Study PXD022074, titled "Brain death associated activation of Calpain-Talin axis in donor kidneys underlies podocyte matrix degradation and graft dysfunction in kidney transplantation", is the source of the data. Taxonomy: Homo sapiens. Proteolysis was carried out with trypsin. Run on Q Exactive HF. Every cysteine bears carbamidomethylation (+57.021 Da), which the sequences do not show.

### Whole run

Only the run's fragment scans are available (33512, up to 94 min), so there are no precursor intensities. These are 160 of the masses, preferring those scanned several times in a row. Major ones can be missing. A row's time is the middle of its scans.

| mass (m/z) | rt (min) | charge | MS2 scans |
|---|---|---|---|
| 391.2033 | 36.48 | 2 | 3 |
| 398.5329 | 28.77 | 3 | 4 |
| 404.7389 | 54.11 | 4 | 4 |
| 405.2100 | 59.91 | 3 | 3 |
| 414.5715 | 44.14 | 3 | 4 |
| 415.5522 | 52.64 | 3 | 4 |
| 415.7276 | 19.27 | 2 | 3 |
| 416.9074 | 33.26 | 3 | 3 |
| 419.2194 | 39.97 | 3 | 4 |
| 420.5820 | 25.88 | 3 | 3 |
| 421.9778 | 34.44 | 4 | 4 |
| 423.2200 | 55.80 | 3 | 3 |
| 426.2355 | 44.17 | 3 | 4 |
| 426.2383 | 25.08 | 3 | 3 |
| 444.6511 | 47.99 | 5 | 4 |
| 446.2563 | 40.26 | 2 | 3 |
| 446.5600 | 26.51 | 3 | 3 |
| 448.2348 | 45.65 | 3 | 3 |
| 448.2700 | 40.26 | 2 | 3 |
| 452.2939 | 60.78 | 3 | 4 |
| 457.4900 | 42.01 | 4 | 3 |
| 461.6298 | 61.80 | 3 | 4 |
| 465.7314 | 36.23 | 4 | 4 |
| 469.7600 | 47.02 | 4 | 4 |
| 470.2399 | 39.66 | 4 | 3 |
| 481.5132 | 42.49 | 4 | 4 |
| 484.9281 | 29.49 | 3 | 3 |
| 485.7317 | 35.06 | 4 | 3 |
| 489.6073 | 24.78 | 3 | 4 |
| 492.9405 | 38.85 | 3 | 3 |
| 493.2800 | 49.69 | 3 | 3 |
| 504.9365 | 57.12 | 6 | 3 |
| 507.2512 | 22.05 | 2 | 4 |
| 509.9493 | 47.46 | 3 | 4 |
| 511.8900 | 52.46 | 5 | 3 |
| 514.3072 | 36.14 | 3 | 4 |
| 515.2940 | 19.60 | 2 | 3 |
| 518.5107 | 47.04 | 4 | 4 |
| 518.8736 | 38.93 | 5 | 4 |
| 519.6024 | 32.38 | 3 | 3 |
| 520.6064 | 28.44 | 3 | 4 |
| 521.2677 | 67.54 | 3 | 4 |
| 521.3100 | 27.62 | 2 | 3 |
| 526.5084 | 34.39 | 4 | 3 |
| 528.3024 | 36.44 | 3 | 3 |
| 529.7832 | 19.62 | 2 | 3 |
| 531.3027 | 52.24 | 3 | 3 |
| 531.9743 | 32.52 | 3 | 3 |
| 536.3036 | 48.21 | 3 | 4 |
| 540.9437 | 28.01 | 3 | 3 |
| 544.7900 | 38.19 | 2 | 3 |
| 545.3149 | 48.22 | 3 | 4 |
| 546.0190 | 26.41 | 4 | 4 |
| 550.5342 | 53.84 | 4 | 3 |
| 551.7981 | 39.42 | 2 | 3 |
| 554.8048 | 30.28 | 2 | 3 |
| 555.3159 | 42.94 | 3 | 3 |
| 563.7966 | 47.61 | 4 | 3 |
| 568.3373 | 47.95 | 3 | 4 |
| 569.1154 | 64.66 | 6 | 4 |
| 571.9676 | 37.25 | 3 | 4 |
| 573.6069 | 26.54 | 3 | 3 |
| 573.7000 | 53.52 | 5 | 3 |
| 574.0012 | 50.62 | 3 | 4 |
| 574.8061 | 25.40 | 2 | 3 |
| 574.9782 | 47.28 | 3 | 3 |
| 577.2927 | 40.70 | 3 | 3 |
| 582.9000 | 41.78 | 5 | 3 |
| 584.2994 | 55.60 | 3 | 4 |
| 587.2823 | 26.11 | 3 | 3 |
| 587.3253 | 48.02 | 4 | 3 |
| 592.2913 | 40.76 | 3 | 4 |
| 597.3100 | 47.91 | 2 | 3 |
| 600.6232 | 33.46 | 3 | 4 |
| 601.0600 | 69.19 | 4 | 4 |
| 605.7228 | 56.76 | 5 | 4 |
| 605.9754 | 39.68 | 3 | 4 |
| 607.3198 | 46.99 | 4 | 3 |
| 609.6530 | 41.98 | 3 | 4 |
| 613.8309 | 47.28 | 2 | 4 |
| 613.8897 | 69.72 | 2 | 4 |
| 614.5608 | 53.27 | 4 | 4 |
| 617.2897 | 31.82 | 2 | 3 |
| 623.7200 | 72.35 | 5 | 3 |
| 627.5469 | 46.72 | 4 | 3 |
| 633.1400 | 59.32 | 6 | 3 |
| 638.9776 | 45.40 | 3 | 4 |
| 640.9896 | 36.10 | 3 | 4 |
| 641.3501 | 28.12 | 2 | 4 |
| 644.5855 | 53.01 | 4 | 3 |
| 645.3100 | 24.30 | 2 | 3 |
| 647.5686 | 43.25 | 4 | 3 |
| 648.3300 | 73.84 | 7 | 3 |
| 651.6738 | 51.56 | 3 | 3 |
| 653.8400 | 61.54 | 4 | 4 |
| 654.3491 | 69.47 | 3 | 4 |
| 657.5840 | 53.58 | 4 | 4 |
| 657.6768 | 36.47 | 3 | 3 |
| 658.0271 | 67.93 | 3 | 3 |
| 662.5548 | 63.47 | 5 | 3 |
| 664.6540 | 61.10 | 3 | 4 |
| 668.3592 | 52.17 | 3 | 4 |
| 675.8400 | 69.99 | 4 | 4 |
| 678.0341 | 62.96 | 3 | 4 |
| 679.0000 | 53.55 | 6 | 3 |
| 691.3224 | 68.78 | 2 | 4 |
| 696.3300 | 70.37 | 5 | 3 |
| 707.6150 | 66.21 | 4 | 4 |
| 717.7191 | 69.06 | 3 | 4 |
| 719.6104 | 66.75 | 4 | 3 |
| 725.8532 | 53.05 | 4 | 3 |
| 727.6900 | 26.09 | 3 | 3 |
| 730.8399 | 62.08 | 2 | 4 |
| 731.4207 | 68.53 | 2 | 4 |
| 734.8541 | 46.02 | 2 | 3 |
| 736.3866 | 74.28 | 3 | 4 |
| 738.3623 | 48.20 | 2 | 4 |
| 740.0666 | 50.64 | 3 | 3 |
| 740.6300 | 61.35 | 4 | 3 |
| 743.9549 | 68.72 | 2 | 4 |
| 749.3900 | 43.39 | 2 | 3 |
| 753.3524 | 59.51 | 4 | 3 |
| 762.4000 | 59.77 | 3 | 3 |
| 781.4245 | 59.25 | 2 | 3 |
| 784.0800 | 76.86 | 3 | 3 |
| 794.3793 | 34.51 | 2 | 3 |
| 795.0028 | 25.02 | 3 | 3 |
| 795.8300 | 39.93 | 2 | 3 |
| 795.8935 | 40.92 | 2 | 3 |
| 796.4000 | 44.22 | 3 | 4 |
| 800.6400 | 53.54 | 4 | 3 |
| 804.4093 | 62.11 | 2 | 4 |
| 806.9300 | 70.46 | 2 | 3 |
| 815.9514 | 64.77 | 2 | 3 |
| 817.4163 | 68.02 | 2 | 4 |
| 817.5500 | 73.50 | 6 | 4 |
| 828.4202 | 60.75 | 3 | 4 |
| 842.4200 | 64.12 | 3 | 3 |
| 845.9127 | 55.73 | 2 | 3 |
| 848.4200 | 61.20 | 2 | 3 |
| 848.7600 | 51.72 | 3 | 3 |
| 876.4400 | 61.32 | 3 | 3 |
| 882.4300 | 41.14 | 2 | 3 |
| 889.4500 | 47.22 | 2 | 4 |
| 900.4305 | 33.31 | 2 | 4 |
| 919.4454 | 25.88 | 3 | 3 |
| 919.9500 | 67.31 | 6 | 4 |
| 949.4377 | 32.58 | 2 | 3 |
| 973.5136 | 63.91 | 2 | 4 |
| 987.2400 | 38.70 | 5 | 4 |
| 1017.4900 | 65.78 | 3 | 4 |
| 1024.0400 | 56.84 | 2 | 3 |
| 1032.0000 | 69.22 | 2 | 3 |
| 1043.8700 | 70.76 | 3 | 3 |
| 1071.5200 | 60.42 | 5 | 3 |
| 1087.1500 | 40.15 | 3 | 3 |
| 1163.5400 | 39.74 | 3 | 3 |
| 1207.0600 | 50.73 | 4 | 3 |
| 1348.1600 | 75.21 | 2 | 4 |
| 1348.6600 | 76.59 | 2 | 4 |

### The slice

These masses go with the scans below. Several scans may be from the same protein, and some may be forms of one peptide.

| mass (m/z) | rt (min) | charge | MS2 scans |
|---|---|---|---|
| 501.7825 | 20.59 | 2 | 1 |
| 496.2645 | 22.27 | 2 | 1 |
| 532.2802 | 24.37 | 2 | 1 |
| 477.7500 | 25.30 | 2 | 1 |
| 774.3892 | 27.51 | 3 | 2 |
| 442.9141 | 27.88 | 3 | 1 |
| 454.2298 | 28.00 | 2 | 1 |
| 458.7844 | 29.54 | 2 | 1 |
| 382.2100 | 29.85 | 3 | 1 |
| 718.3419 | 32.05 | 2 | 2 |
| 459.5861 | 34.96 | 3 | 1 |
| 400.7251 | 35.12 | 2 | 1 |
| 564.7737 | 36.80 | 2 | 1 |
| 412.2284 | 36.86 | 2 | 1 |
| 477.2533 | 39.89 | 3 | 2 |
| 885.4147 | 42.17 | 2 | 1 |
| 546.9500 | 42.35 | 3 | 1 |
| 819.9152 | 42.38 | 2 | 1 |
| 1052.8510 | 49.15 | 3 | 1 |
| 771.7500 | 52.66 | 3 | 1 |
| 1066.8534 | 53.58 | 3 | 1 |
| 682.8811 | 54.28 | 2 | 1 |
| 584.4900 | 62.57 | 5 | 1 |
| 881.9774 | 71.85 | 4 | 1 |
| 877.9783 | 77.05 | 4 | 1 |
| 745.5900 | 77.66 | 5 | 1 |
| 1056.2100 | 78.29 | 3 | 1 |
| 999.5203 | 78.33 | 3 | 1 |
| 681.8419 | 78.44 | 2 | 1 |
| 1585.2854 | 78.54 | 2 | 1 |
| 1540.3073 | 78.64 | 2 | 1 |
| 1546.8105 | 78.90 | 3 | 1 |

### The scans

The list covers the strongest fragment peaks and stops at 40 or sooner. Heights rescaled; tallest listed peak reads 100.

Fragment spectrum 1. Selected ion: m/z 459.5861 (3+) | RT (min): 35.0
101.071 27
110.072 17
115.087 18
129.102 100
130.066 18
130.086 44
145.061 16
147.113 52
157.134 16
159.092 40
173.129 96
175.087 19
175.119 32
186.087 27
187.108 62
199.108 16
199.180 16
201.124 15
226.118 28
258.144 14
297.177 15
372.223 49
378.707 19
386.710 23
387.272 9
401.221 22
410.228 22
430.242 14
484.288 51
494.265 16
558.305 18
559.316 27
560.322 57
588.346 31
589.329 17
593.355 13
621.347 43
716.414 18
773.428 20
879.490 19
Best hit: DVLRHPTWPQK
Estimated probability: 99%
Other possibilities: -
Fragment matches:
101.071 27 Q immonium
110.072 17 H immonium
115.087 18 unassigned
129.102 100 y1-H2O
130.066 18 unassigned
130.086 44 y1-NH3
145.061 16 unassigned
147.113 52 y1
157.134 16 unassigned
159.092 40 W immonium
173.129 96 unassigned
175.087 19 unassigned
175.119 32 unassigned
186.087 27 unassigned
187.108 62 a2
199.108 16 unassigned
199.180 16 unassigned
201.124 15 unassigned
226.118 28 unassigned
258.144 14 y2-NH3
297.177 15 unassigned
372.223 49 y3
378.707 19 y6^2
386.710 23 unassigned
387.272 9 unassigned
401.221 22 b7-H2O^2
410.228 22 b7^2
430.242 14 unassigned
484.288 51 b4
494.265 16 b8-H2O^2
558.305 18 y4
559.316 27 unassigned
560.322 57 unassigned
588.346 31 unassigned
589.329 17 unassigned
593.355 13 a5
621.347 43 b5
716.414 18 unassigned
773.428 20 unassigned
879.490 19 unassigned

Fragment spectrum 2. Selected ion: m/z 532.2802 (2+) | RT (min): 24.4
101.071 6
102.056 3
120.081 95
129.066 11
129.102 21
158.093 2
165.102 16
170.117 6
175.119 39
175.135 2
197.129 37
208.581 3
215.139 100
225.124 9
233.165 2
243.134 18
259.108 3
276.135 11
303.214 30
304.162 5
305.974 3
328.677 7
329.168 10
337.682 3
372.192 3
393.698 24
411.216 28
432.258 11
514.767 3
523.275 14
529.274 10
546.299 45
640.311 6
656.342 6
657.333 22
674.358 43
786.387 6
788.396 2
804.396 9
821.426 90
Best hit: EIFQNEKR
Estimated probability: 99%
Other possibilities: -
Fragment matches:
101.071 6 Q immonium
102.056 3 a1
120.081 95 F immonium
129.066 11 unassigned
129.102 21 unassigned
158.093 2 y1-NH3
165.102 16 unassigned
170.117 6 unassigned
175.119 39 y1
175.135 2 unassigned
197.129 37 unassigned
208.581 3 unassigned
215.139 100 a2
225.124 9 b2-H2O
233.165 2 unassigned
243.134 18 b2
259.108 3 unassigned
276.135 11 FQ internal
303.214 30 y2
304.162 5 unassigned
305.974 3 unassigned
328.677 7 y5-H2O^2
329.168 10 y5-NH3^2
337.682 3 y5^2
372.192 3 b3-H2O
393.698 24 unassigned
411.216 28 y6^2
432.258 11 y3
514.767 3 unassigned
523.275 14 prec-H2O^2
529.274 10 y4-NH3
546.299 45 y4
640.311 6 unassigned
656.342 6 y5-H2O
657.333 22 y5-NH3
674.358 43 y5
786.387 6 unassigned
788.396 2 unassigned
804.396 9 y6-NH3
821.426 90 y6

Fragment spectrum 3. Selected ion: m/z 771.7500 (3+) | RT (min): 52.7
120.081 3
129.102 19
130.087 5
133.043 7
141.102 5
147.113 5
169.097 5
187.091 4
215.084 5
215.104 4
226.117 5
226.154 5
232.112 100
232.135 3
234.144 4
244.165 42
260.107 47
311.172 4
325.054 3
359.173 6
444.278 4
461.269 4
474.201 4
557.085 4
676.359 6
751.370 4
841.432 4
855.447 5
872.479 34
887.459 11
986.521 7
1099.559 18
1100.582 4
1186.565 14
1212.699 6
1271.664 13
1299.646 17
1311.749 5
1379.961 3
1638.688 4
Best hit: CVVDVDANKVILNPVNTNLSK at M+1
Estimated probability: 95%
Other possibilities: -
Fragment matches:
120.081 3 unassigned
129.102 19 y1-H2O
130.087 5 y1-NH3
133.043 7 a1
141.102 5 unassigned
147.113 5 y1
169.097 5 unassigned
187.091 4 unassigned
215.084 5 unassigned
215.104 4 unassigned
226.117 5 unassigned
226.154 5 unassigned
232.112 100 a2
232.135 3 unassigned
234.144 4 y2
244.165 42 unassigned
260.107 47 b2
311.172 4 NPV internal
325.054 3 unassigned
359.173 6 b3
444.278 4 unassigned
461.269 4 y4
474.201 4 b4
557.085 4 unassigned
676.359 6 y6
751.370 4 unassigned
841.432 4 unassigned
855.447 5 y8-NH3
872.479 34 y8
887.459 11 unassigned
986.521 7 y9
1099.559 18 unassigned
1100.582 4 unassigned
1186.565 14 unassigned
1212.699 6 y11
1271.664 13 unassigned
1299.646 17 unassigned
1311.749 5 y12
1379.961 3 unassigned
1638.688 4 unassigned

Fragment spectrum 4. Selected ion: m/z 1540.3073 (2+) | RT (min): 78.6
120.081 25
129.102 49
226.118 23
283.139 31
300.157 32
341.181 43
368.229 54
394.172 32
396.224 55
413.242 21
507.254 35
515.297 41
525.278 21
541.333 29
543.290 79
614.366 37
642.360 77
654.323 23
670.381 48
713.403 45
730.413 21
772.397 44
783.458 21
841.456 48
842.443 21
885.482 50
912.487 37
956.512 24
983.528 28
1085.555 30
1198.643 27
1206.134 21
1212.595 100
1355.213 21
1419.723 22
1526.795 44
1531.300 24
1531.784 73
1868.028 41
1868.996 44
Best hit: no reliable match

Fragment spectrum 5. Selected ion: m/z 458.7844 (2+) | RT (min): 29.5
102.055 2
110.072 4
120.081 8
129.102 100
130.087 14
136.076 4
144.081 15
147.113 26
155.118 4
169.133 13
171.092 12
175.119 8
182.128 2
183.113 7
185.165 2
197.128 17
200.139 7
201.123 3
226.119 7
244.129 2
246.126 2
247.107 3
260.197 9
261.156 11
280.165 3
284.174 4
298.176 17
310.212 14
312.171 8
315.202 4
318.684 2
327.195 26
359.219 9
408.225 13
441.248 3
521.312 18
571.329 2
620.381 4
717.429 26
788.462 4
Best hit: KAPVLFNK
Estimated probability: 99%
Other possibilities: -
Fragment matches:
102.055 2 unassigned
110.072 4 unassigned
120.081 8 F immonium
129.102 100 y1-H2O
130.087 14 y1-NH3
136.076 4 unassigned
144.081 15 unassigned
147.113 26 y1
155.118 4 unassigned
169.133 13 unassigned
171.092 12 unassigned
175.119 8 unassigned
182.128 2 b2-H2O
183.113 7 b2-NH3
185.165 2 unassigned
197.128 17 unassigned
200.139 7 b2
201.123 3 unassigned
226.119 7 unassigned
244.129 2 y2-NH3
246.126 2 unassigned
247.107 3 unassigned
260.197 9 unassigned
261.156 11 y2
280.165 3 b3-NH3
284.174 4 unassigned
298.176 17 unassigned
310.212 14 PVL internal
312.171 8 unassigned
315.202 4 unassigned
318.684 2 unassigned
327.195 26 unassigned
359.219 9 y6^2
408.225 13 y3
441.248 3 unassigned
521.312 18 y4
571.329 2 PVLFN internal
620.381 4 y5
717.429 26 y6
788.462 4 y7

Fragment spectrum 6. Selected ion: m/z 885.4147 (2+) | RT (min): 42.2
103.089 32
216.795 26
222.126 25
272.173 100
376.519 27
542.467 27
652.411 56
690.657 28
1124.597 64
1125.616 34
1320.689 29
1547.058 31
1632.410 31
Best hit: SYTM(ox)M(ox)GTADQPGLIPR
Estimated probability: 60%
Other possibilities: another sequence or form (confidence 40%)
Fragment matches:
103.089 32 unassigned
216.795 26 unassigned
222.126 25 unassigned
272.173 100 y2
376.519 27 unassigned
542.467 27 unassigned
652.411 56 y6
690.657 28 unassigned
1124.597 64 y11
1125.616 34 unassigned
1320.689 29 unassigned
1547.058 31 unassigned
1632.410 31 unassigned

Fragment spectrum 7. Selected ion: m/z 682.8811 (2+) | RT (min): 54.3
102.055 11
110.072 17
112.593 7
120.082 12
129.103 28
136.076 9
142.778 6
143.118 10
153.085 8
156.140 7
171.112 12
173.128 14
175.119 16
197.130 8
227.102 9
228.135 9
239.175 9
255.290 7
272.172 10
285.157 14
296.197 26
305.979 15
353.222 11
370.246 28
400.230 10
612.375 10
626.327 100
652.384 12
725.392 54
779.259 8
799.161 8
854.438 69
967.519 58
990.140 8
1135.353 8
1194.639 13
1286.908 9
Best hit: GLGGLLEVPEQPR
Estimated probability: 99%
Other possibilities: -
Fragment matches:
102.055 11 E immonium
110.072 17 unassigned
112.593 7 unassigned
120.082 12 unassigned
129.103 28 unassigned
136.076 9 unassigned
142.778 6 unassigned
143.118 10 a2
153.085 8 unassigned
156.140 7 unassigned
171.112 12 b2
173.128 14 unassigned
175.119 16 y1
197.130 8 VP internal
227.102 9 PE internal
228.135 9 b3
239.175 9 unassigned
255.290 7 unassigned
272.172 10 y2
285.157 14 b4
296.197 26 unassigned
305.979 15 unassigned
353.222 11 unassigned
370.246 28 unassigned
400.230 10 y3
612.375 10 unassigned
626.327 100 y5
652.384 12 unassigned
725.392 54 y6
779.259 8 unassigned
799.161 8 unassigned
854.438 69 y7
967.519 58 y8
990.140 8 unassigned
1135.353 8 unassigned
1194.639 13 y11
1286.908 9 unassigned

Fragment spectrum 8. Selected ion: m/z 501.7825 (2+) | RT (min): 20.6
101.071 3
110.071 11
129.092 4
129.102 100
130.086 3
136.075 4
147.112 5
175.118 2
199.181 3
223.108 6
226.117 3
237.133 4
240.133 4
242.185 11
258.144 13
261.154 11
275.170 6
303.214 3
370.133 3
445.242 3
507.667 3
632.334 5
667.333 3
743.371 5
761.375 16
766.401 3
Best hit: KLEEAERK
Estimated probability: 90%
Other possibilities: LKEGSNINK (confidence 5%)
Different peptides fit this precursor.
Fragment matches for the first candidate:
101.071 3 unassigned
110.071 11 unassigned
129.092 4 unassigned
129.102 100 y1-H2O
130.086 3 y1-NH3
136.075 4 unassigned
147.112 5 y1
175.118 2 unassigned
199.181 3 unassigned
223.108 6 unassigned
226.117 3 unassigned
237.133 4 unassigned
240.133 4 unassigned
242.185 11 b2
258.144 13 unassigned
261.154 11 unassigned
275.170 6 unassigned
303.214 3 y2
370.133 3 unassigned
445.242 3 unassigned
507.667 3 unassigned
632.334 5 y5
667.333 3 unassigned
743.371 5 y6-H2O
761.375 16 y6
766.401 3 unassigned

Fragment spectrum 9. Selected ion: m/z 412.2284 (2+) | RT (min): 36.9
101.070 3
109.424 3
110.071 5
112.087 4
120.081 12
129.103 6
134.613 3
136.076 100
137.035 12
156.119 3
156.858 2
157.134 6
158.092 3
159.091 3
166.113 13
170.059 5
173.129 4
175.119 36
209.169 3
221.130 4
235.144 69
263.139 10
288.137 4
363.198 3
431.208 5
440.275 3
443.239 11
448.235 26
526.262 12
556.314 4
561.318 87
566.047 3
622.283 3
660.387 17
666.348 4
Best hit: YVAAMIR
Estimated probability: 75%
Other possibilities: another sequence or form (confidence 25%)
Fragment matches:
101.070 3 unassigned
109.424 3 unassigned
110.071 5 unassigned
112.087 4 R-NH3 immonium
120.081 12 unassigned
129.103 6 unassigned
134.613 3 unassigned
136.076 100 Y immonium
137.035 12 unassigned
156.119 3 unassigned
156.858 2 unassigned
157.134 6 unassigned
158.092 3 y1-NH3
159.091 3 unassigned
166.113 13 unassigned
170.059 5 unassigned
173.129 4 unassigned
175.119 36 y1
209.169 3 unassigned
221.130 4 unassigned
235.144 69 a2
263.139 10 b2
288.137 4 unassigned
363.198 3 unassigned
431.208 5 unassigned
440.275 3 unassigned
443.239 11 unassigned
448.235 26 unassigned
526.262 12 unassigned
556.314 4 unassigned
561.318 87 y5
566.047 3 unassigned
622.283 3 unassigned
660.387 17 y6
666.348 4 unassigned

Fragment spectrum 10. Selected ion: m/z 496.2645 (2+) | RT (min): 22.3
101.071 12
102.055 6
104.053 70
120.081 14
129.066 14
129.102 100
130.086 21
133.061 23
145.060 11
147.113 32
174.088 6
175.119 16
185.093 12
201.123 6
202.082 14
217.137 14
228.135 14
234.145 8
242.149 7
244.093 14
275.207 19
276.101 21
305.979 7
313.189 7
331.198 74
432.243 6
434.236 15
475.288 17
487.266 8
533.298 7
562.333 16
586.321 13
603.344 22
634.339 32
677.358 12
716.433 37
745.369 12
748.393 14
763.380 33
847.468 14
Best hit: SGMLQAEKK
Estimated probability: 99%
Other possibilities: -
Fragment matches:
101.071 12 Q immonium
102.055 6 E immonium
104.053 70 M immonium
120.081 14 unassigned
129.066 14 unassigned
129.102 100 y1-H2O
130.086 21 y1-NH3
133.061 23 unassigned
145.060 11 b2
147.113 32 y1
174.088 6 unassigned
175.119 16 unassigned
185.093 12 unassigned
201.123 6 unassigned
202.082 14 unassigned
217.137 14 unassigned
228.135 14 unassigned
234.145 8 unassigned
242.149 7 unassigned
244.093 14 unassigned
275.207 19 y2
276.101 21 b3
305.979 7 unassigned
313.189 7 LQA internal
331.198 74 unassigned
432.243 6 unassigned
434.236 15 unassigned
475.288 17 y4
487.266 8 unassigned
533.298 7 unassigned
562.333 16 unassigned
586.321 13 y5-NH3
603.344 22 y5
634.339 32 unassigned
677.358 12 unassigned
716.433 37 y6
745.369 12 unassigned
748.393 14 unassigned
763.380 33 unassigned
847.468 14 y7

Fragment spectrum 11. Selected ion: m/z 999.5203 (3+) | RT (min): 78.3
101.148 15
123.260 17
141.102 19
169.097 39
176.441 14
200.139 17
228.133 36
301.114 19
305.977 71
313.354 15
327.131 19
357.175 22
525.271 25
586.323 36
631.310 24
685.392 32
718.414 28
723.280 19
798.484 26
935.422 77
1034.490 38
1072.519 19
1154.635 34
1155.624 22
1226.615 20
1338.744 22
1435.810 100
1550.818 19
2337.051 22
Best hit: VGDDKCFLVNLNADPALNELLVYYLK
Estimated probability: 90%
Other possibilities: -
Fragment matches:
101.148 15 unassigned
123.260 17 unassigned
141.102 19 PA-CO internal
169.097 39 PA internal
176.441 14 unassigned
200.139 17 NL-CO internal
228.133 36 NL internal
301.114 19 NAD internal
305.977 71 unassigned
313.354 15 unassigned
327.131 19 YY internal
357.175 22 LNE internal
525.271 25 unassigned
586.323 36 y4
631.310 24 b11^2
685.392 32 y5
718.414 28 y12^2
723.280 19 unassigned
798.484 26 y6
935.422 77 b8
1034.490 38 b9
1072.519 19 unassigned
1154.635 34 y9
1155.624 22 unassigned
1226.615 20 unassigned
1338.744 22 y11
1435.810 100 y12
1550.818 19 y13
2337.051 22 unassigned

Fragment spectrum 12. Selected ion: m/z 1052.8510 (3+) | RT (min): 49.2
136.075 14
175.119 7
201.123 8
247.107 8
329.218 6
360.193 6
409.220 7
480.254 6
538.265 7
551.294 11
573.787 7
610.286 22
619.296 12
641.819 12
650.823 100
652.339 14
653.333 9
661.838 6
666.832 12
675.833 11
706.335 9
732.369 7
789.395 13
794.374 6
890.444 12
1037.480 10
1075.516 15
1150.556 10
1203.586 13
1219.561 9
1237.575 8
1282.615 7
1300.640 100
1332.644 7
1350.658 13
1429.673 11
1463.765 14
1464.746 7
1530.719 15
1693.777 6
Best hit: LSGVQDGHQDISLLYTEPGAGQTHTAASFR
Estimated probability: 99%
Other possibilities: -
Fragment matches:
136.075 14 Y immonium
175.119 7 y1
201.123 8 b2
247.107 8 unassigned
329.218 6 unassigned
360.193 6 unassigned
409.220 7 y3
480.254 6 y4
538.265 7 y10^2
551.294 11 y5
573.787 7 y11^2
610.286 22 b12-H2O^2
619.296 12 b12^2
641.819 12 y13-H2O^2
650.823 100 y13^2
652.339 14 y6
653.333 9 unassigned
661.838 6 unassigned
666.832 12 b13-H2O^2
675.833 11 b13^2
706.335 9 y14-H2O^2
732.369 7 b14^2
789.395 13 y7
794.374 6 b8
890.444 12 y8
1037.480 10 b10
1075.516 15 y10
1150.556 10 b11
1203.586 13 y12
1219.561 9 b12-H2O
1237.575 8 b12
1282.615 7 y13-H2O
1300.640 100 y13
1332.644 7 b13-H2O
1350.658 13 b13
1429.673 11 y14
1463.765 14 b14
1464.746 7 unassigned
1530.719 15 y15
1693.777 6 y16

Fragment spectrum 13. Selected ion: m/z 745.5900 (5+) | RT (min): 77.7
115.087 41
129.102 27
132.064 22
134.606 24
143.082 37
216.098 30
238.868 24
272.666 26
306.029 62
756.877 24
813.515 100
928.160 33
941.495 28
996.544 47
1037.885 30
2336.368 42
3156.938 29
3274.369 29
Best hit: AAEDLLSQIQEN(deam)YQKPLEELEVLKEAASHVLSK
Estimated probability: 25%
Other possibilities: AAEDLLSQIQENYQKPLEELEVLKEAASHVLSK at M+1 (confidence 15%); AAEDLLSQIQ(deam)ENYQKPLEELEVLKEAASHVLSK (confidence 5%); AAEDLLSQ(deam)IQENYQKPLEELEVLKEAASHVLSK (confidence 5%); another sequence or form (confidence 50%)
The extra dalton could be deamidation or an isotope peak.
Fragment matches for the first candidate:
115.087 41 a2
129.102 27 y1-H2O
132.064 22 unassigned
134.606 24 unassigned
143.082 37 b2
216.098 30 unassigned
238.868 24 unassigned
272.666 26 unassigned
306.029 62 unassigned
756.877 24 unassigned
813.515 100 unassigned
928.160 33 unassigned
941.495 28 b9
996.544 47 y18^2
1037.885 30 y27^3
2336.368 42 unassigned
3156.938 29 unassigned
3274.369 29 unassigned

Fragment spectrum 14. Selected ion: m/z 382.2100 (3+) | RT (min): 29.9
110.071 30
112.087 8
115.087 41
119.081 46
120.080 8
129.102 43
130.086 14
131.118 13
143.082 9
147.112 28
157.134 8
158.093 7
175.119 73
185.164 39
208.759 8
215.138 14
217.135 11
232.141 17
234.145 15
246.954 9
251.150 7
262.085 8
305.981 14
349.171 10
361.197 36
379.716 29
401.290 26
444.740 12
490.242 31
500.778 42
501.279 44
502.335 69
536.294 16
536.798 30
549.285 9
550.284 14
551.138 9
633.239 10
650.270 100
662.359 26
Best hit: no reliable match

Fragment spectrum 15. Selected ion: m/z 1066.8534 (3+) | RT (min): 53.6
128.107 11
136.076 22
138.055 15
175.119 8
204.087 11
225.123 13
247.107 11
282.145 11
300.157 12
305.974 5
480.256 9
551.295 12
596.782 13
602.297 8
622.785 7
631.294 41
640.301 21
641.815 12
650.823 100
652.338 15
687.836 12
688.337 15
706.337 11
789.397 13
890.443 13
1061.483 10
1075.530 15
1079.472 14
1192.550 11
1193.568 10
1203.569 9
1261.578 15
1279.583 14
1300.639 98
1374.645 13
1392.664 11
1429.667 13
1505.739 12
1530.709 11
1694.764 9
Against scan 12, the neutral mass is about 42.01 Da heavier. Shared peaks include that scan's y7, y8, y10, y12, y13, y13^2, y14 and y15. Shifted by that mass, divided by the ion's charge: that scan's b10 to 1079.47, b11 to 1192.55, b12 to 1279.58, b12^2 to 640.30, b13 to 1392.66.
Best hit: (ac)-LSGVQDGHQDISLLYTEPGAGQTHTAASFR
Estimated probability: 80%
Other possibilities: another sequence or form (confidence 20%)
Fragment matches:
128.107 11 a1
136.076 22 Y immonium
138.055 15 unassigned
175.119 8 y1
204.087 11 unassigned
225.123 13 b2-H2O
247.107 11 unassigned
282.145 11 b3-H2O
300.157 12 b3
305.974 5 unassigned
480.256 9 y4
551.295 12 y5
596.782 13 b11^2
602.297 8 y12^2
622.785 7 unassigned
631.294 41 b12-H2O^2
640.301 21 b12^2
641.815 12 y13-H2O^2
650.823 100 y13^2
652.338 15 y6
687.836 12 b13-H2O^2
688.337 15 b13-NH3^2
706.337 11 y14-H2O^2
789.397 13 y7
890.443 13 y8
1061.483 10 b10-H2O
1075.530 15 y10
1079.472 14 b10
1192.550 11 b11
1193.568 10 unassigned
1203.569 9 y12
1261.578 15 b12-H2O
1279.583 14 b12
1300.639 98 y13
1374.645 13 b13-H2O
1392.664 11 b13
1429.667 13 y14
1505.739 12 b14
1530.709 11 y15
1694.764 9 unassigned

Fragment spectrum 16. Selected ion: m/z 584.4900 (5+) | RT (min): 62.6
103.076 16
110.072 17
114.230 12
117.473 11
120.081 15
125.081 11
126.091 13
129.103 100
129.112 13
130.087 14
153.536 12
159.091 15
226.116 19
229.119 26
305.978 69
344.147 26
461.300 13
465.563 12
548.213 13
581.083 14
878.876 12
Best hit: no peptide assigned

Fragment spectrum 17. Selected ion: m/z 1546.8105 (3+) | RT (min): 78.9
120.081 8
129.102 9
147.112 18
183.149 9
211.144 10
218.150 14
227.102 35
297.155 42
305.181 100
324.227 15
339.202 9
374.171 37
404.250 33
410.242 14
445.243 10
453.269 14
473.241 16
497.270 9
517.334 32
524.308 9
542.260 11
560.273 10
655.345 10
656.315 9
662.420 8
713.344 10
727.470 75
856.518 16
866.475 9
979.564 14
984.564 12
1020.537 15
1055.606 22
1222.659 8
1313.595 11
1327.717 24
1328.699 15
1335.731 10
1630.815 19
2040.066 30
Best hit: IATAPLIEAVENLTAFASNPEFVSIPAQISSEGSQAQEPILVSAK
Estimated probability: 90%
Other possibilities: -
Fragment matches:
120.081 8 F immonium
129.102 9 y1-H2O
147.112 18 y1
183.149 9 PL-CO internal
211.144 10 PL internal
218.150 14 y2
227.102 35 PE internal
297.155 42 PAQ internal
305.181 100 y3
324.227 15 PLI internal
339.202 9 b4-H2O
374.171 37 PEF internal
404.250 33 y4
410.242 14 IPAQ internal
445.243 10 unassigned
453.269 14 PLIE internal
473.241 16 PEFV internal
497.270 9 PAQIS internal
517.334 32 y5
524.308 9 PLIEA internal
542.260 11 unassigned
560.273 10 PEFVS internal
655.345 10 unassigned
656.315 9 unassigned
662.420 8 b7-H2O
713.344 10 unassigned
727.470 75 y7
856.518 16 y8
866.475 9 unassigned
979.564 14 b10
984.564 12 y9
1020.537 15 y20^2
1055.606 22 y10
1222.659 8 b12
1313.595 11 unassigned
1327.717 24 y13
1328.699 15 unassigned
1335.731 10 b13
1630.815 19 y16
2040.066 30 y20

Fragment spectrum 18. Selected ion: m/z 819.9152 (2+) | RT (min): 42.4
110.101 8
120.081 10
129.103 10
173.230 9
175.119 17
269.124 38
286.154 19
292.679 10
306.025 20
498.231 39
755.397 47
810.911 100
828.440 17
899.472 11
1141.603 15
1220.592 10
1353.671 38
Best hit: ERPDLEAPAPGSPFR
Estimated probability: 99%
Other possibilities: -
Fragment matches:
110.101 8 unassigned
120.081 10 F immonium
129.103 10 unassigned
173.230 9 unassigned
175.119 17 y1
269.124 38 b2-NH3
286.154 19 b2
292.679 10 unassigned
306.025 20 unassigned
498.231 39 b4
755.397 47 y14^2
810.911 100 prec-H2O^2
828.440 17 y8
899.472 11 y9
1141.603 15 y11
1220.592 10 b12
1353.671 38 y13

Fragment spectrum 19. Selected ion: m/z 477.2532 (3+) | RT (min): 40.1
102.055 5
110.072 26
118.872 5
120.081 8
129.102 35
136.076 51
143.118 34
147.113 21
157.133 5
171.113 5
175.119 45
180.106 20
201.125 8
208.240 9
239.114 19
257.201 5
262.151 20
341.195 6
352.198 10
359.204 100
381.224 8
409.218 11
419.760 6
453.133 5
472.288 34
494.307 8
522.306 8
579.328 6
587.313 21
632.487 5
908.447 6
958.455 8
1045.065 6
Best hit: GITHIGYTDLPSR
Estimated probability: 99%
Other possibilities: -
Fragment matches:
102.055 5 unassigned
110.072 26 H immonium
118.872 5 unassigned
120.081 8 unassigned
129.102 35 unassigned
136.076 51 Y immonium
143.118 34 a2
147.113 21 unassigned
157.133 5 unassigned
171.113 5 b2
175.119 45 y1
180.106 20 y3^2
201.125 8 unassigned
208.240 9 unassigned
239.114 19 TH internal
257.201 5 unassigned
262.151 20 y2
341.195 6 y3-H2O
352.198 10 ITH internal
359.204 100 y3
381.224 8 a4
409.218 11 b4
419.760 6 unassigned
453.133 5 unassigned
472.288 34 y4
494.307 8 a5
522.306 8 b5
579.328 6 b6
587.313 21 y5
632.487 5 unassigned
908.447 6 y8
958.455 8 b9
1045.065 6 unassigned

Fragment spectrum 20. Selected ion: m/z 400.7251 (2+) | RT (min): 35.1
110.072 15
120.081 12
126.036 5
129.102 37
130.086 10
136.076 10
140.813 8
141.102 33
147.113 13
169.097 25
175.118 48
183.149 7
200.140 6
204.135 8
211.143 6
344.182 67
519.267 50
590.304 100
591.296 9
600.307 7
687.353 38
Best hit: LPAGWTR
Estimated probability: 95%
Other possibilities: -
Fragment matches:
110.072 15 unassigned
120.081 12 unassigned
126.036 5 unassigned
129.102 37 unassigned
130.086 10 unassigned
136.076 10 unassigned
140.813 8 unassigned
141.102 33 PA-CO internal
147.113 13 unassigned
169.097 25 PA internal
175.118 48 y1
183.149 7 a2
200.140 6 unassigned
204.135 8 unassigned
211.143 6 b2
344.182 67 y6^2
519.267 50 y4
590.304 100 y5
591.296 9 unassigned
600.307 7 unassigned
687.353 38 y6

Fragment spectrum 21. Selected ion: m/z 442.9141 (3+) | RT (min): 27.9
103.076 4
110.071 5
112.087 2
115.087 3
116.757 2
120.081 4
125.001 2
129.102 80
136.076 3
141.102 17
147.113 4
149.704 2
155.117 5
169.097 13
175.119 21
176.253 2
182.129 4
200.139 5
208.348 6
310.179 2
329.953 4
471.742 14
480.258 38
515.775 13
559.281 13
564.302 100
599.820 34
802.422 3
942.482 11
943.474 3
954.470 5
Best hit: KAPAPFRPASER
Estimated probability: 99%
Other possibilities: -
Fragment matches:
103.076 4 unassigned
110.071 5 unassigned
112.087 2 R-NH3 immonium
115.087 3 unassigned
116.757 2 unassigned
120.081 4 F immonium
125.001 2 unassigned
129.102 80 unassigned
136.076 3 unassigned
141.102 17 AP-CO internal
147.113 4 unassigned
149.704 2 unassigned
155.117 5 unassigned
169.097 13 AP internal
175.119 21 y1
176.253 2 unassigned
182.129 4 b2-H2O
200.139 5 b2
208.348 6 unassigned
310.179 2 unassigned
329.953 4 unassigned
471.742 14 y8-NH3^2
480.258 38 y8^2
515.775 13 y9^2
559.281 13 y5
564.302 100 y10^2
599.820 34 y11^2
802.422 3 unassigned
942.482 11 y8-NH3
943.474 3 unassigned
954.470 5 unassigned

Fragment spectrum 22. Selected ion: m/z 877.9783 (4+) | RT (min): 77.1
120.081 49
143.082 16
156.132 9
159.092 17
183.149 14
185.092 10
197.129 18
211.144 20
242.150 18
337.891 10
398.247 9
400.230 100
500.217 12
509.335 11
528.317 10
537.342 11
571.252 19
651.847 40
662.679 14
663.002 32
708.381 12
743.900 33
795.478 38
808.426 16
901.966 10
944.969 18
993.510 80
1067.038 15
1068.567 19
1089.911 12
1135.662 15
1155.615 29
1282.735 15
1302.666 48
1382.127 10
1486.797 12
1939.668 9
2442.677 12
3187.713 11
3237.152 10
Best hit: AAVPIVNLKDELLFPSWEALFSGSEGPLKPGAR
Estimated probability: 90%
Other possibilities: -
Fragment matches:
120.081 49 F immonium
143.082 16 b2
156.132 9 unassigned
159.092 17 W immonium
183.149 14 PI-CO internal
185.092 10 PS internal
197.129 18 VP internal
211.144 20 PI internal
242.150 18 b3
337.891 10 unassigned
398.247 9 y8^2
400.230 100 y4
500.217 12 unassigned
509.335 11 unassigned
528.317 10 y5
537.342 11 PIVNL internal
571.252 19 PSWEA internal
651.847 40 y13^2
662.679 14 y19^3
663.002 32 unassigned
708.381 12 y14^2
743.900 33 y15^2
795.478 38 y8
808.426 16 y16^2
901.966 10 unassigned
944.969 18 y18^2
993.510 80 y19^2
1067.038 15 y20^2
1068.567 19 y11
1089.911 12 y30^3
1135.662 15 unassigned
1155.615 29 y12
1282.735 15 unassigned
1302.666 48 y13
1382.127 10 unassigned
1486.797 12 y15
1939.668 9 unassigned
2442.677 12 unassigned
3187.713 11 unassigned
3237.152 10 unassigned

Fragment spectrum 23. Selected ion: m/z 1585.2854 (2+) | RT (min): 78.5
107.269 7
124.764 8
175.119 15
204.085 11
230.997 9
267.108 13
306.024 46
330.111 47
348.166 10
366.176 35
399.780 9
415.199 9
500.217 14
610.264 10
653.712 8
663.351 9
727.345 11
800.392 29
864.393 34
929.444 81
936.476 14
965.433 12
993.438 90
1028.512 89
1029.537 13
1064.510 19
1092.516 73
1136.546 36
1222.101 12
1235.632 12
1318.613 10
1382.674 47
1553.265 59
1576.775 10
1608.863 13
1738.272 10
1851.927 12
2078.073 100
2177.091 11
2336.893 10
Best hit: (pyro)-QAM(ox)LGQVHEVPEGWLIFVAEQEELYVR
Estimated probability: 99%
Other possibilities: -
Fragment matches:
107.269 7 unassigned
124.764 8 unassigned
175.119 15 y1
204.085 11 unassigned
230.997 9 unassigned
267.108 13 HE internal
306.024 46 unassigned
330.111 47 b3
348.166 10 VHE-H2O internal
366.176 35 VHE internal
399.780 9 unassigned
415.199 9 unassigned
500.217 14 b5
610.264 10 b6-H2O
653.712 8 unassigned
663.351 9 unassigned
727.345 11 b7
800.392 29 unassigned
864.393 34 b8
929.444 81 b9-CH4SO
936.476 14 y7
965.433 12 unassigned
993.438 90 b9
1028.512 89 b10-CH4SO
1029.537 13 unassigned
1064.510 19 a10
1092.516 73 b10
1136.546 36 y9
1222.101 12 y20^2
1235.632 12 y10
1318.613 10 b12
1382.674 47 y11
1553.265 59 unassigned
1576.775 10 prec-NH3^2
1608.863 13 y13
1738.272 10 unassigned
1851.927 12 y15
2078.073 100 y17
2177.091 11 y18
2336.893 10 unassigned

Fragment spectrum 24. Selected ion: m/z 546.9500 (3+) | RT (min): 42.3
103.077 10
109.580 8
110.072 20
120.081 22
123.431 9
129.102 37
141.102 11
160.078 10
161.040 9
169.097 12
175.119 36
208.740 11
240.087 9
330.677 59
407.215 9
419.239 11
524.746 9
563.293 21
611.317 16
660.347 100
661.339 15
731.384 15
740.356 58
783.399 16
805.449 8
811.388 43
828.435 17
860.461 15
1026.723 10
Best hit: ERPDLEAPAPGSPFR
Estimated probability: 90%
Other possibilities: -
Fragment matches:
103.077 10 unassigned
109.580 8 unassigned
110.072 20 unassigned
120.081 22 F immonium
123.431 9 unassigned
129.102 37 unassigned
141.102 11 AP-CO internal
160.078 10 unassigned
161.040 9 unassigned
169.097 12 AP internal
175.119 36 y1
208.740 11 unassigned
240.087 9 unassigned
330.677 59 y6^2
407.215 9 unassigned
419.239 11 y3
524.746 9 unassigned
563.293 21 y5
611.317 16 b5
660.347 100 y6
661.339 15 unassigned
731.384 15 y7
740.356 58 b6
783.399 16 a7
805.449 8 unassigned
811.388 43 b7
828.435 17 y8
860.461 15 unassigned
1026.723 10 unassigned

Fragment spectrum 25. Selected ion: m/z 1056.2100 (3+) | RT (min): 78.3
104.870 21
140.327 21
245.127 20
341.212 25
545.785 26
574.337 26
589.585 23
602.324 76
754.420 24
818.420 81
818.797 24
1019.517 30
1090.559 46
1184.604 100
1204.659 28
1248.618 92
Best hit: EQNGHQLLVALVGDSLLEPFWPM(ox)GTGIAR at M+2
Estimated probability: 40%
Other possibilities: EQNGHQLLVALVGDSLLEPFWP(ox)MGTGIAR at M+2 (confidence 20%); another sequence or form (confidence 40%)
The site of the modification is ambiguous.
Fragment matches for the first candidate:
104.870 21 unassigned
140.327 21 unassigned
245.127 20 PF internal
341.212 25 unassigned
545.785 26 b10^2
574.337 26 y6
589.585 23 unassigned
602.324 76 b11^2
754.420 24 y8-CH4SO
818.420 81 y8
818.797 24 unassigned
1019.517 30 b9
1090.559 46 b10
1184.604 100 unassigned
1204.659 28 unassigned
1248.618 92 y11

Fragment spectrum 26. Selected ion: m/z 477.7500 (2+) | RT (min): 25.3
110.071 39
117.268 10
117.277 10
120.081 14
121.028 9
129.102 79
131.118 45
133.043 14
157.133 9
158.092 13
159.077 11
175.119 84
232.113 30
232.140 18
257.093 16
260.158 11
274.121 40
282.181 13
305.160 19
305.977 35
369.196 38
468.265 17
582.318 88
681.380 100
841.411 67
Best hit: ICVNVHGR
Estimated probability: 99%
Other possibilities: -
Fragment matches:
110.071 39 H immonium
117.268 10 unassigned
117.277 10 unassigned
120.081 14 unassigned
121.028 9 unassigned
129.102 79 unassigned
131.118 45 unassigned
133.043 14 C(cam) immonium
157.133 9 unassigned
158.092 13 y1-NH3
159.077 11 unassigned
175.119 84 y1
232.113 30 unassigned
232.140 18 y2
257.093 16 unassigned
260.158 11 unassigned
274.121 40 b2
282.181 13 unassigned
305.160 19 unassigned
305.977 35 unassigned
369.196 38 y3
468.265 17 y4
582.318 88 y5
681.380 100 y6
841.411 67 y7

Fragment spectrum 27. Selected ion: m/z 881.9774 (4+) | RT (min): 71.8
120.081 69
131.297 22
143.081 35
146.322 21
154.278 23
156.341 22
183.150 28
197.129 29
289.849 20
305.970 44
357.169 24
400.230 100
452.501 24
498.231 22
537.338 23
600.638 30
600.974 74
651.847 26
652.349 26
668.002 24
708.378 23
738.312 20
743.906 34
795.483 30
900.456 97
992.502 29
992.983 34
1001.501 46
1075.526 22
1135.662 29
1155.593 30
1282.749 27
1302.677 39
Best hit: AAVPIVNLKDELLFP(ox)SWEALFSGSEGPLKPGAR
Estimated probability: 30%
Other possibilities: AAVPIVNLKDELLFPSW(ox)EALFSGSEGPLKPGAR (confidence 5%); another sequence or form (confidence 65%)
The site of the modification is ambiguous.
Fragment matches for the first candidate:
120.081 69 F immonium
131.297 22 unassigned
143.081 35 b2
146.322 21 unassigned
154.278 23 unassigned
156.341 22 unassigned
183.150 28 unassigned
197.129 29 VP internal
289.849 20 unassigned
305.970 44 unassigned
357.169 24 unassigned
400.230 100 y4
452.501 24 unassigned
498.231 22 unassigned
537.338 23 PIVNL internal
600.638 30 unassigned
600.974 74 unassigned
651.847 26 y13^2
652.349 26 y13^2+i
668.002 24 y19^3
708.378 23 y14^2
738.312 20 unassigned
743.906 34 y15^2
795.483 30 y8
900.456 97 unassigned
992.502 29 y19-H2O^2
992.983 34 y19-NH3^2
1001.501 46 y19^2
1075.526 22 unassigned
1135.662 29 unassigned
1155.593 30 y12
1282.749 27 unassigned
1302.677 39 y13

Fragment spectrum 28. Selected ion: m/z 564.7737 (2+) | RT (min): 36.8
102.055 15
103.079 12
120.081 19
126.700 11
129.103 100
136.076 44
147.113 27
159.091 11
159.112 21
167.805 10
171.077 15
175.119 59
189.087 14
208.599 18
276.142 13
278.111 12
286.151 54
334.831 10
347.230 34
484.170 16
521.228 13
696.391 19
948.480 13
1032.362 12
Best hit: unassigned

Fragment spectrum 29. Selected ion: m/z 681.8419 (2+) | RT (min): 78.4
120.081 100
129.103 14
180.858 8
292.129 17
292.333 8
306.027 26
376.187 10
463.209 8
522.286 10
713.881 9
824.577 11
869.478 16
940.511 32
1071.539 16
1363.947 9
Best hit: SGFMASFLDFLK
Estimated probability: 90%
Other possibilities: -
Fragment matches:
120.081 100 F immonium
129.103 14 y1-H2O
180.858 8 unassigned
292.129 17 b3
292.333 8 unassigned
306.027 26 unassigned
376.187 10 FLD internal
463.209 8 unassigned
522.286 10 y4
713.881 9 unassigned
824.577 11 unassigned
869.478 16 y7
940.511 32 y8
1071.539 16 y9
1363.947 9 unassigned

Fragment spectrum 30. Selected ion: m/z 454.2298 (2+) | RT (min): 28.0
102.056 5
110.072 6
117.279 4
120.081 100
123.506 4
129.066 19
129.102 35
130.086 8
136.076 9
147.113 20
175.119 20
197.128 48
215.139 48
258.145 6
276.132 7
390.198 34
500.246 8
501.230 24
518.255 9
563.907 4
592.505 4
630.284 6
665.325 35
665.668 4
Best hit: EIFQNEK
Estimated probability: 95%
Other possibilities: -
Fragment matches:
102.056 5 a1
110.072 6 unassigned
117.279 4 unassigned
120.081 100 F immonium
123.506 4 unassigned
129.066 19 unassigned
129.102 35 y1-H2O
130.086 8 y1-NH3
136.076 9 unassigned
147.113 20 y1
175.119 20 unassigned
197.128 48 unassigned
215.139 48 a2
258.145 6 y2-H2O
276.132 7 FQ internal
390.198 34 b3
500.246 8 b4-H2O
501.230 24 b4-NH3
518.255 9 b4
563.907 4 unassigned
592.505 4 unassigned
630.284 6 unassigned
665.325 35 y5
665.668 4 unassigned

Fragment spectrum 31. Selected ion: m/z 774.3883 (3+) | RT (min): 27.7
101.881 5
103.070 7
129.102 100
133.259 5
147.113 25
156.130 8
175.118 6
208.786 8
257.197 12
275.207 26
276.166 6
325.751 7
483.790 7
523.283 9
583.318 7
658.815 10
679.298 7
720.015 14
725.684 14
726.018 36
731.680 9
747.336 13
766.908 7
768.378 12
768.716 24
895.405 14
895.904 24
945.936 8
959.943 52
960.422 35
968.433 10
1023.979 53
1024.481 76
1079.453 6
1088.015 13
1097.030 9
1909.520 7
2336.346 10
Best hit: unknown

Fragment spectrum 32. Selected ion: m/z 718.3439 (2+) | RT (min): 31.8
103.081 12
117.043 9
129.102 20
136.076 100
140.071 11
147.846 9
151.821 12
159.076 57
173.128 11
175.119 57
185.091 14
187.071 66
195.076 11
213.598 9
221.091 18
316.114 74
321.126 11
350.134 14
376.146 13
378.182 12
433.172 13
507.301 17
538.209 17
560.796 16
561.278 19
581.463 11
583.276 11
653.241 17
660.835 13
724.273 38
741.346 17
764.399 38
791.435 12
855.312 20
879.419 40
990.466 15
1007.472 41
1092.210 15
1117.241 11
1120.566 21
Best hit: DAELQDQEFGKR
Estimated probability: 99%
Other possibilities: -
Fragment matches:
103.081 12 unassigned
117.043 9 unassigned
129.102 20 unassigned
136.076 100 unassigned
140.071 11 unassigned
147.846 9 unassigned
151.821 12 unassigned
159.076 57 a2
173.128 11 unassigned
175.119 57 y1
185.091 14 unassigned
187.071 66 b2
195.076 11 unassigned
213.598 9 unassigned
221.091 18 unassigned
316.114 74 b3
321.126 11 unassigned
350.134 14 unassigned
376.146 13 unassigned
378.182 12 unassigned
433.172 13 unassigned
507.301 17 y4
538.209 17 unassigned
560.796 16 y9^2
561.278 19 unassigned
581.463 11 unassigned
583.276 11 unassigned
653.241 17 unassigned
660.835 13 y11^2
724.273 38 unassigned
741.346 17 unassigned
764.399 38 y6
791.435 12 unassigned
855.312 20 unassigned
879.419 40 y7
990.466 15 y8-NH3
1007.472 41 y8
1092.210 15 unassigned
1117.241 11 unassigned
1120.566 21 y9
Further peaks fit a co-eluting peptide: ETYGEMADCCAK [z=2] - 378.18 -> y3, 538.21 -> y4, 724.27 -> y6, 855.31 -> y7

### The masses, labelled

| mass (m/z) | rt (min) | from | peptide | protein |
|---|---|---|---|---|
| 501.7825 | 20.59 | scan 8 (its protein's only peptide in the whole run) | KLEEAERK | MXI1 (rests on one peptide) |
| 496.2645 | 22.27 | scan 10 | SGMLQAEKK | TPR |
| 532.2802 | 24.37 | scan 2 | EIFQNEKR | NNT |
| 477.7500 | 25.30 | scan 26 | ICVNVHGR | KIF13B |
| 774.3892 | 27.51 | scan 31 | no label | - |
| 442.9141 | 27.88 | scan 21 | KAPAPFRPASER | TNKS1BP1 |
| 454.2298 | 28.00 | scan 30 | EIFQNEK | NNT |
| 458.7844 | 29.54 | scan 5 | KAPVLFNK | NNT |
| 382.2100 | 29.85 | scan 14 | no label | - |
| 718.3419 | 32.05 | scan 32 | DAELQDQEFGKR | TNKS1BP1 |
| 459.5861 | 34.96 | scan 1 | DVLRHPTWPQK | COL18A1 |
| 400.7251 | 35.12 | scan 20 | LPAGWTR | WDR81 |
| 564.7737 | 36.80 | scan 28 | no label | - |
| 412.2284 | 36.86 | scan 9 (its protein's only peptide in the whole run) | YVAAMIR (uncertain) | TRPC4 (or a close relative), if the peptide is right (rests on one peptide) |
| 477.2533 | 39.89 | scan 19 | GITHIGYTDLPSR | NNT |
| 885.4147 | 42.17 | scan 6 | SYTM(ox)M(ox)GTADQPGLIPR (uncertain) | KIF13B, if the peptide is right |
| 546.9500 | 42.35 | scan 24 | ERPDLEAPAPGSPFR | KIF13B |
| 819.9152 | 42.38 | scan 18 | ERPDLEAPAPGSPFR | KIF13B |
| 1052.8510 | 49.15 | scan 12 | LSGVQDGHQDISLLYTEPGAGQTHTAASFR | COL18A1 |
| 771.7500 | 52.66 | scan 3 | CVVDVDANKVILNPVNTNLSK at M+1 | KIF13B |
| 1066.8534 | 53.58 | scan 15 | (ac)-LSGVQDGHQDISLLYTEPGAGQTHTAASFR (uncertain) | COL18A1, if the peptide is right |
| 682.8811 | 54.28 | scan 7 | GLGGLLEVPEQPR | WDR81 |
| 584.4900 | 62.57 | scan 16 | no label | - |
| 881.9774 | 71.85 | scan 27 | AAVPIVNLKDELLFP(ox)SWEALFSGSEGPLKPGAR (only a guess) | COL18A1, if the peptide is right |
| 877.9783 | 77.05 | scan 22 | AAVPIVNLKDELLFPSWEALFSGSEGPLKPGAR | COL18A1 |
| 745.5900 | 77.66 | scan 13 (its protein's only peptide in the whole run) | AAEDLLSQIQEN(deam)YQKPLEELEVLKEAASHVLSK (only a guess) | LAMA1, if the peptide is right (rests on one peptide) |
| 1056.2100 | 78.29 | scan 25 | EQNGHQLLVALVGDSLLEPFWPM(ox)GTGIAR at M+2 (only a guess) | MICAL3, if the peptide is right |
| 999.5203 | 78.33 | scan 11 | VGDDKCFLVNLNADPALNELLVYYLK | KIF13B |
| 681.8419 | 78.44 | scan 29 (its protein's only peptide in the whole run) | SGFMASFLDFLK | PRR12 (rests on one peptide) |
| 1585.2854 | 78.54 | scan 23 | (pyro)-QAM(ox)LGQVHEVPEGWLIFVAEQEELYVR | COL18A1 |
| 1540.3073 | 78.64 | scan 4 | no label | - |
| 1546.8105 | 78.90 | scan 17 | IATAPLIEAVENLTAFASNPEFVSIPAQISSEGSQAQEPILVSAK | - |

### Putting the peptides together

- Scans 1, 12, 22 and 23: 4 peptides of Collagen alpha-1(XVIII) chain (COL18A1, P39060). These scans cover residues 540-569, 1452-1478, 1638-1670 and 1678-1688 of its 1754 residues. Scans 15 and 27 may belong here too.
- Scans 2, 5, 19 and 30: 4 peptides of NAD(P) transhydrogenase, mitochondrial (NNT, Q13423). These scans cover residues 64-71, 324-331 and 367-379 of its 1086 residues.
- Scans 3, 11, 18, 24 and 26: 4 peptides of Kinesin-like protein KIF13B (KIF13B, Q9NQT8). These scans cover residues 26-46, 443-468, 1271-1278 and 1633-1647 of its 1826 residues. Scan 6 may belong here too.
- Scans 7 and 20: 2 peptides of WD repeat-containing protein 81 (WDR81, Q562E7). These scans cover residues 98-104 and 744-756 of its 1941 residues.
- Scans 21 and 32: 2 peptides of 182 kDa tankyrase-1-binding protein (TNKS1BP1, Q9C0C2). These scans cover residues 144-155 and 859-870 of its 1729 residues.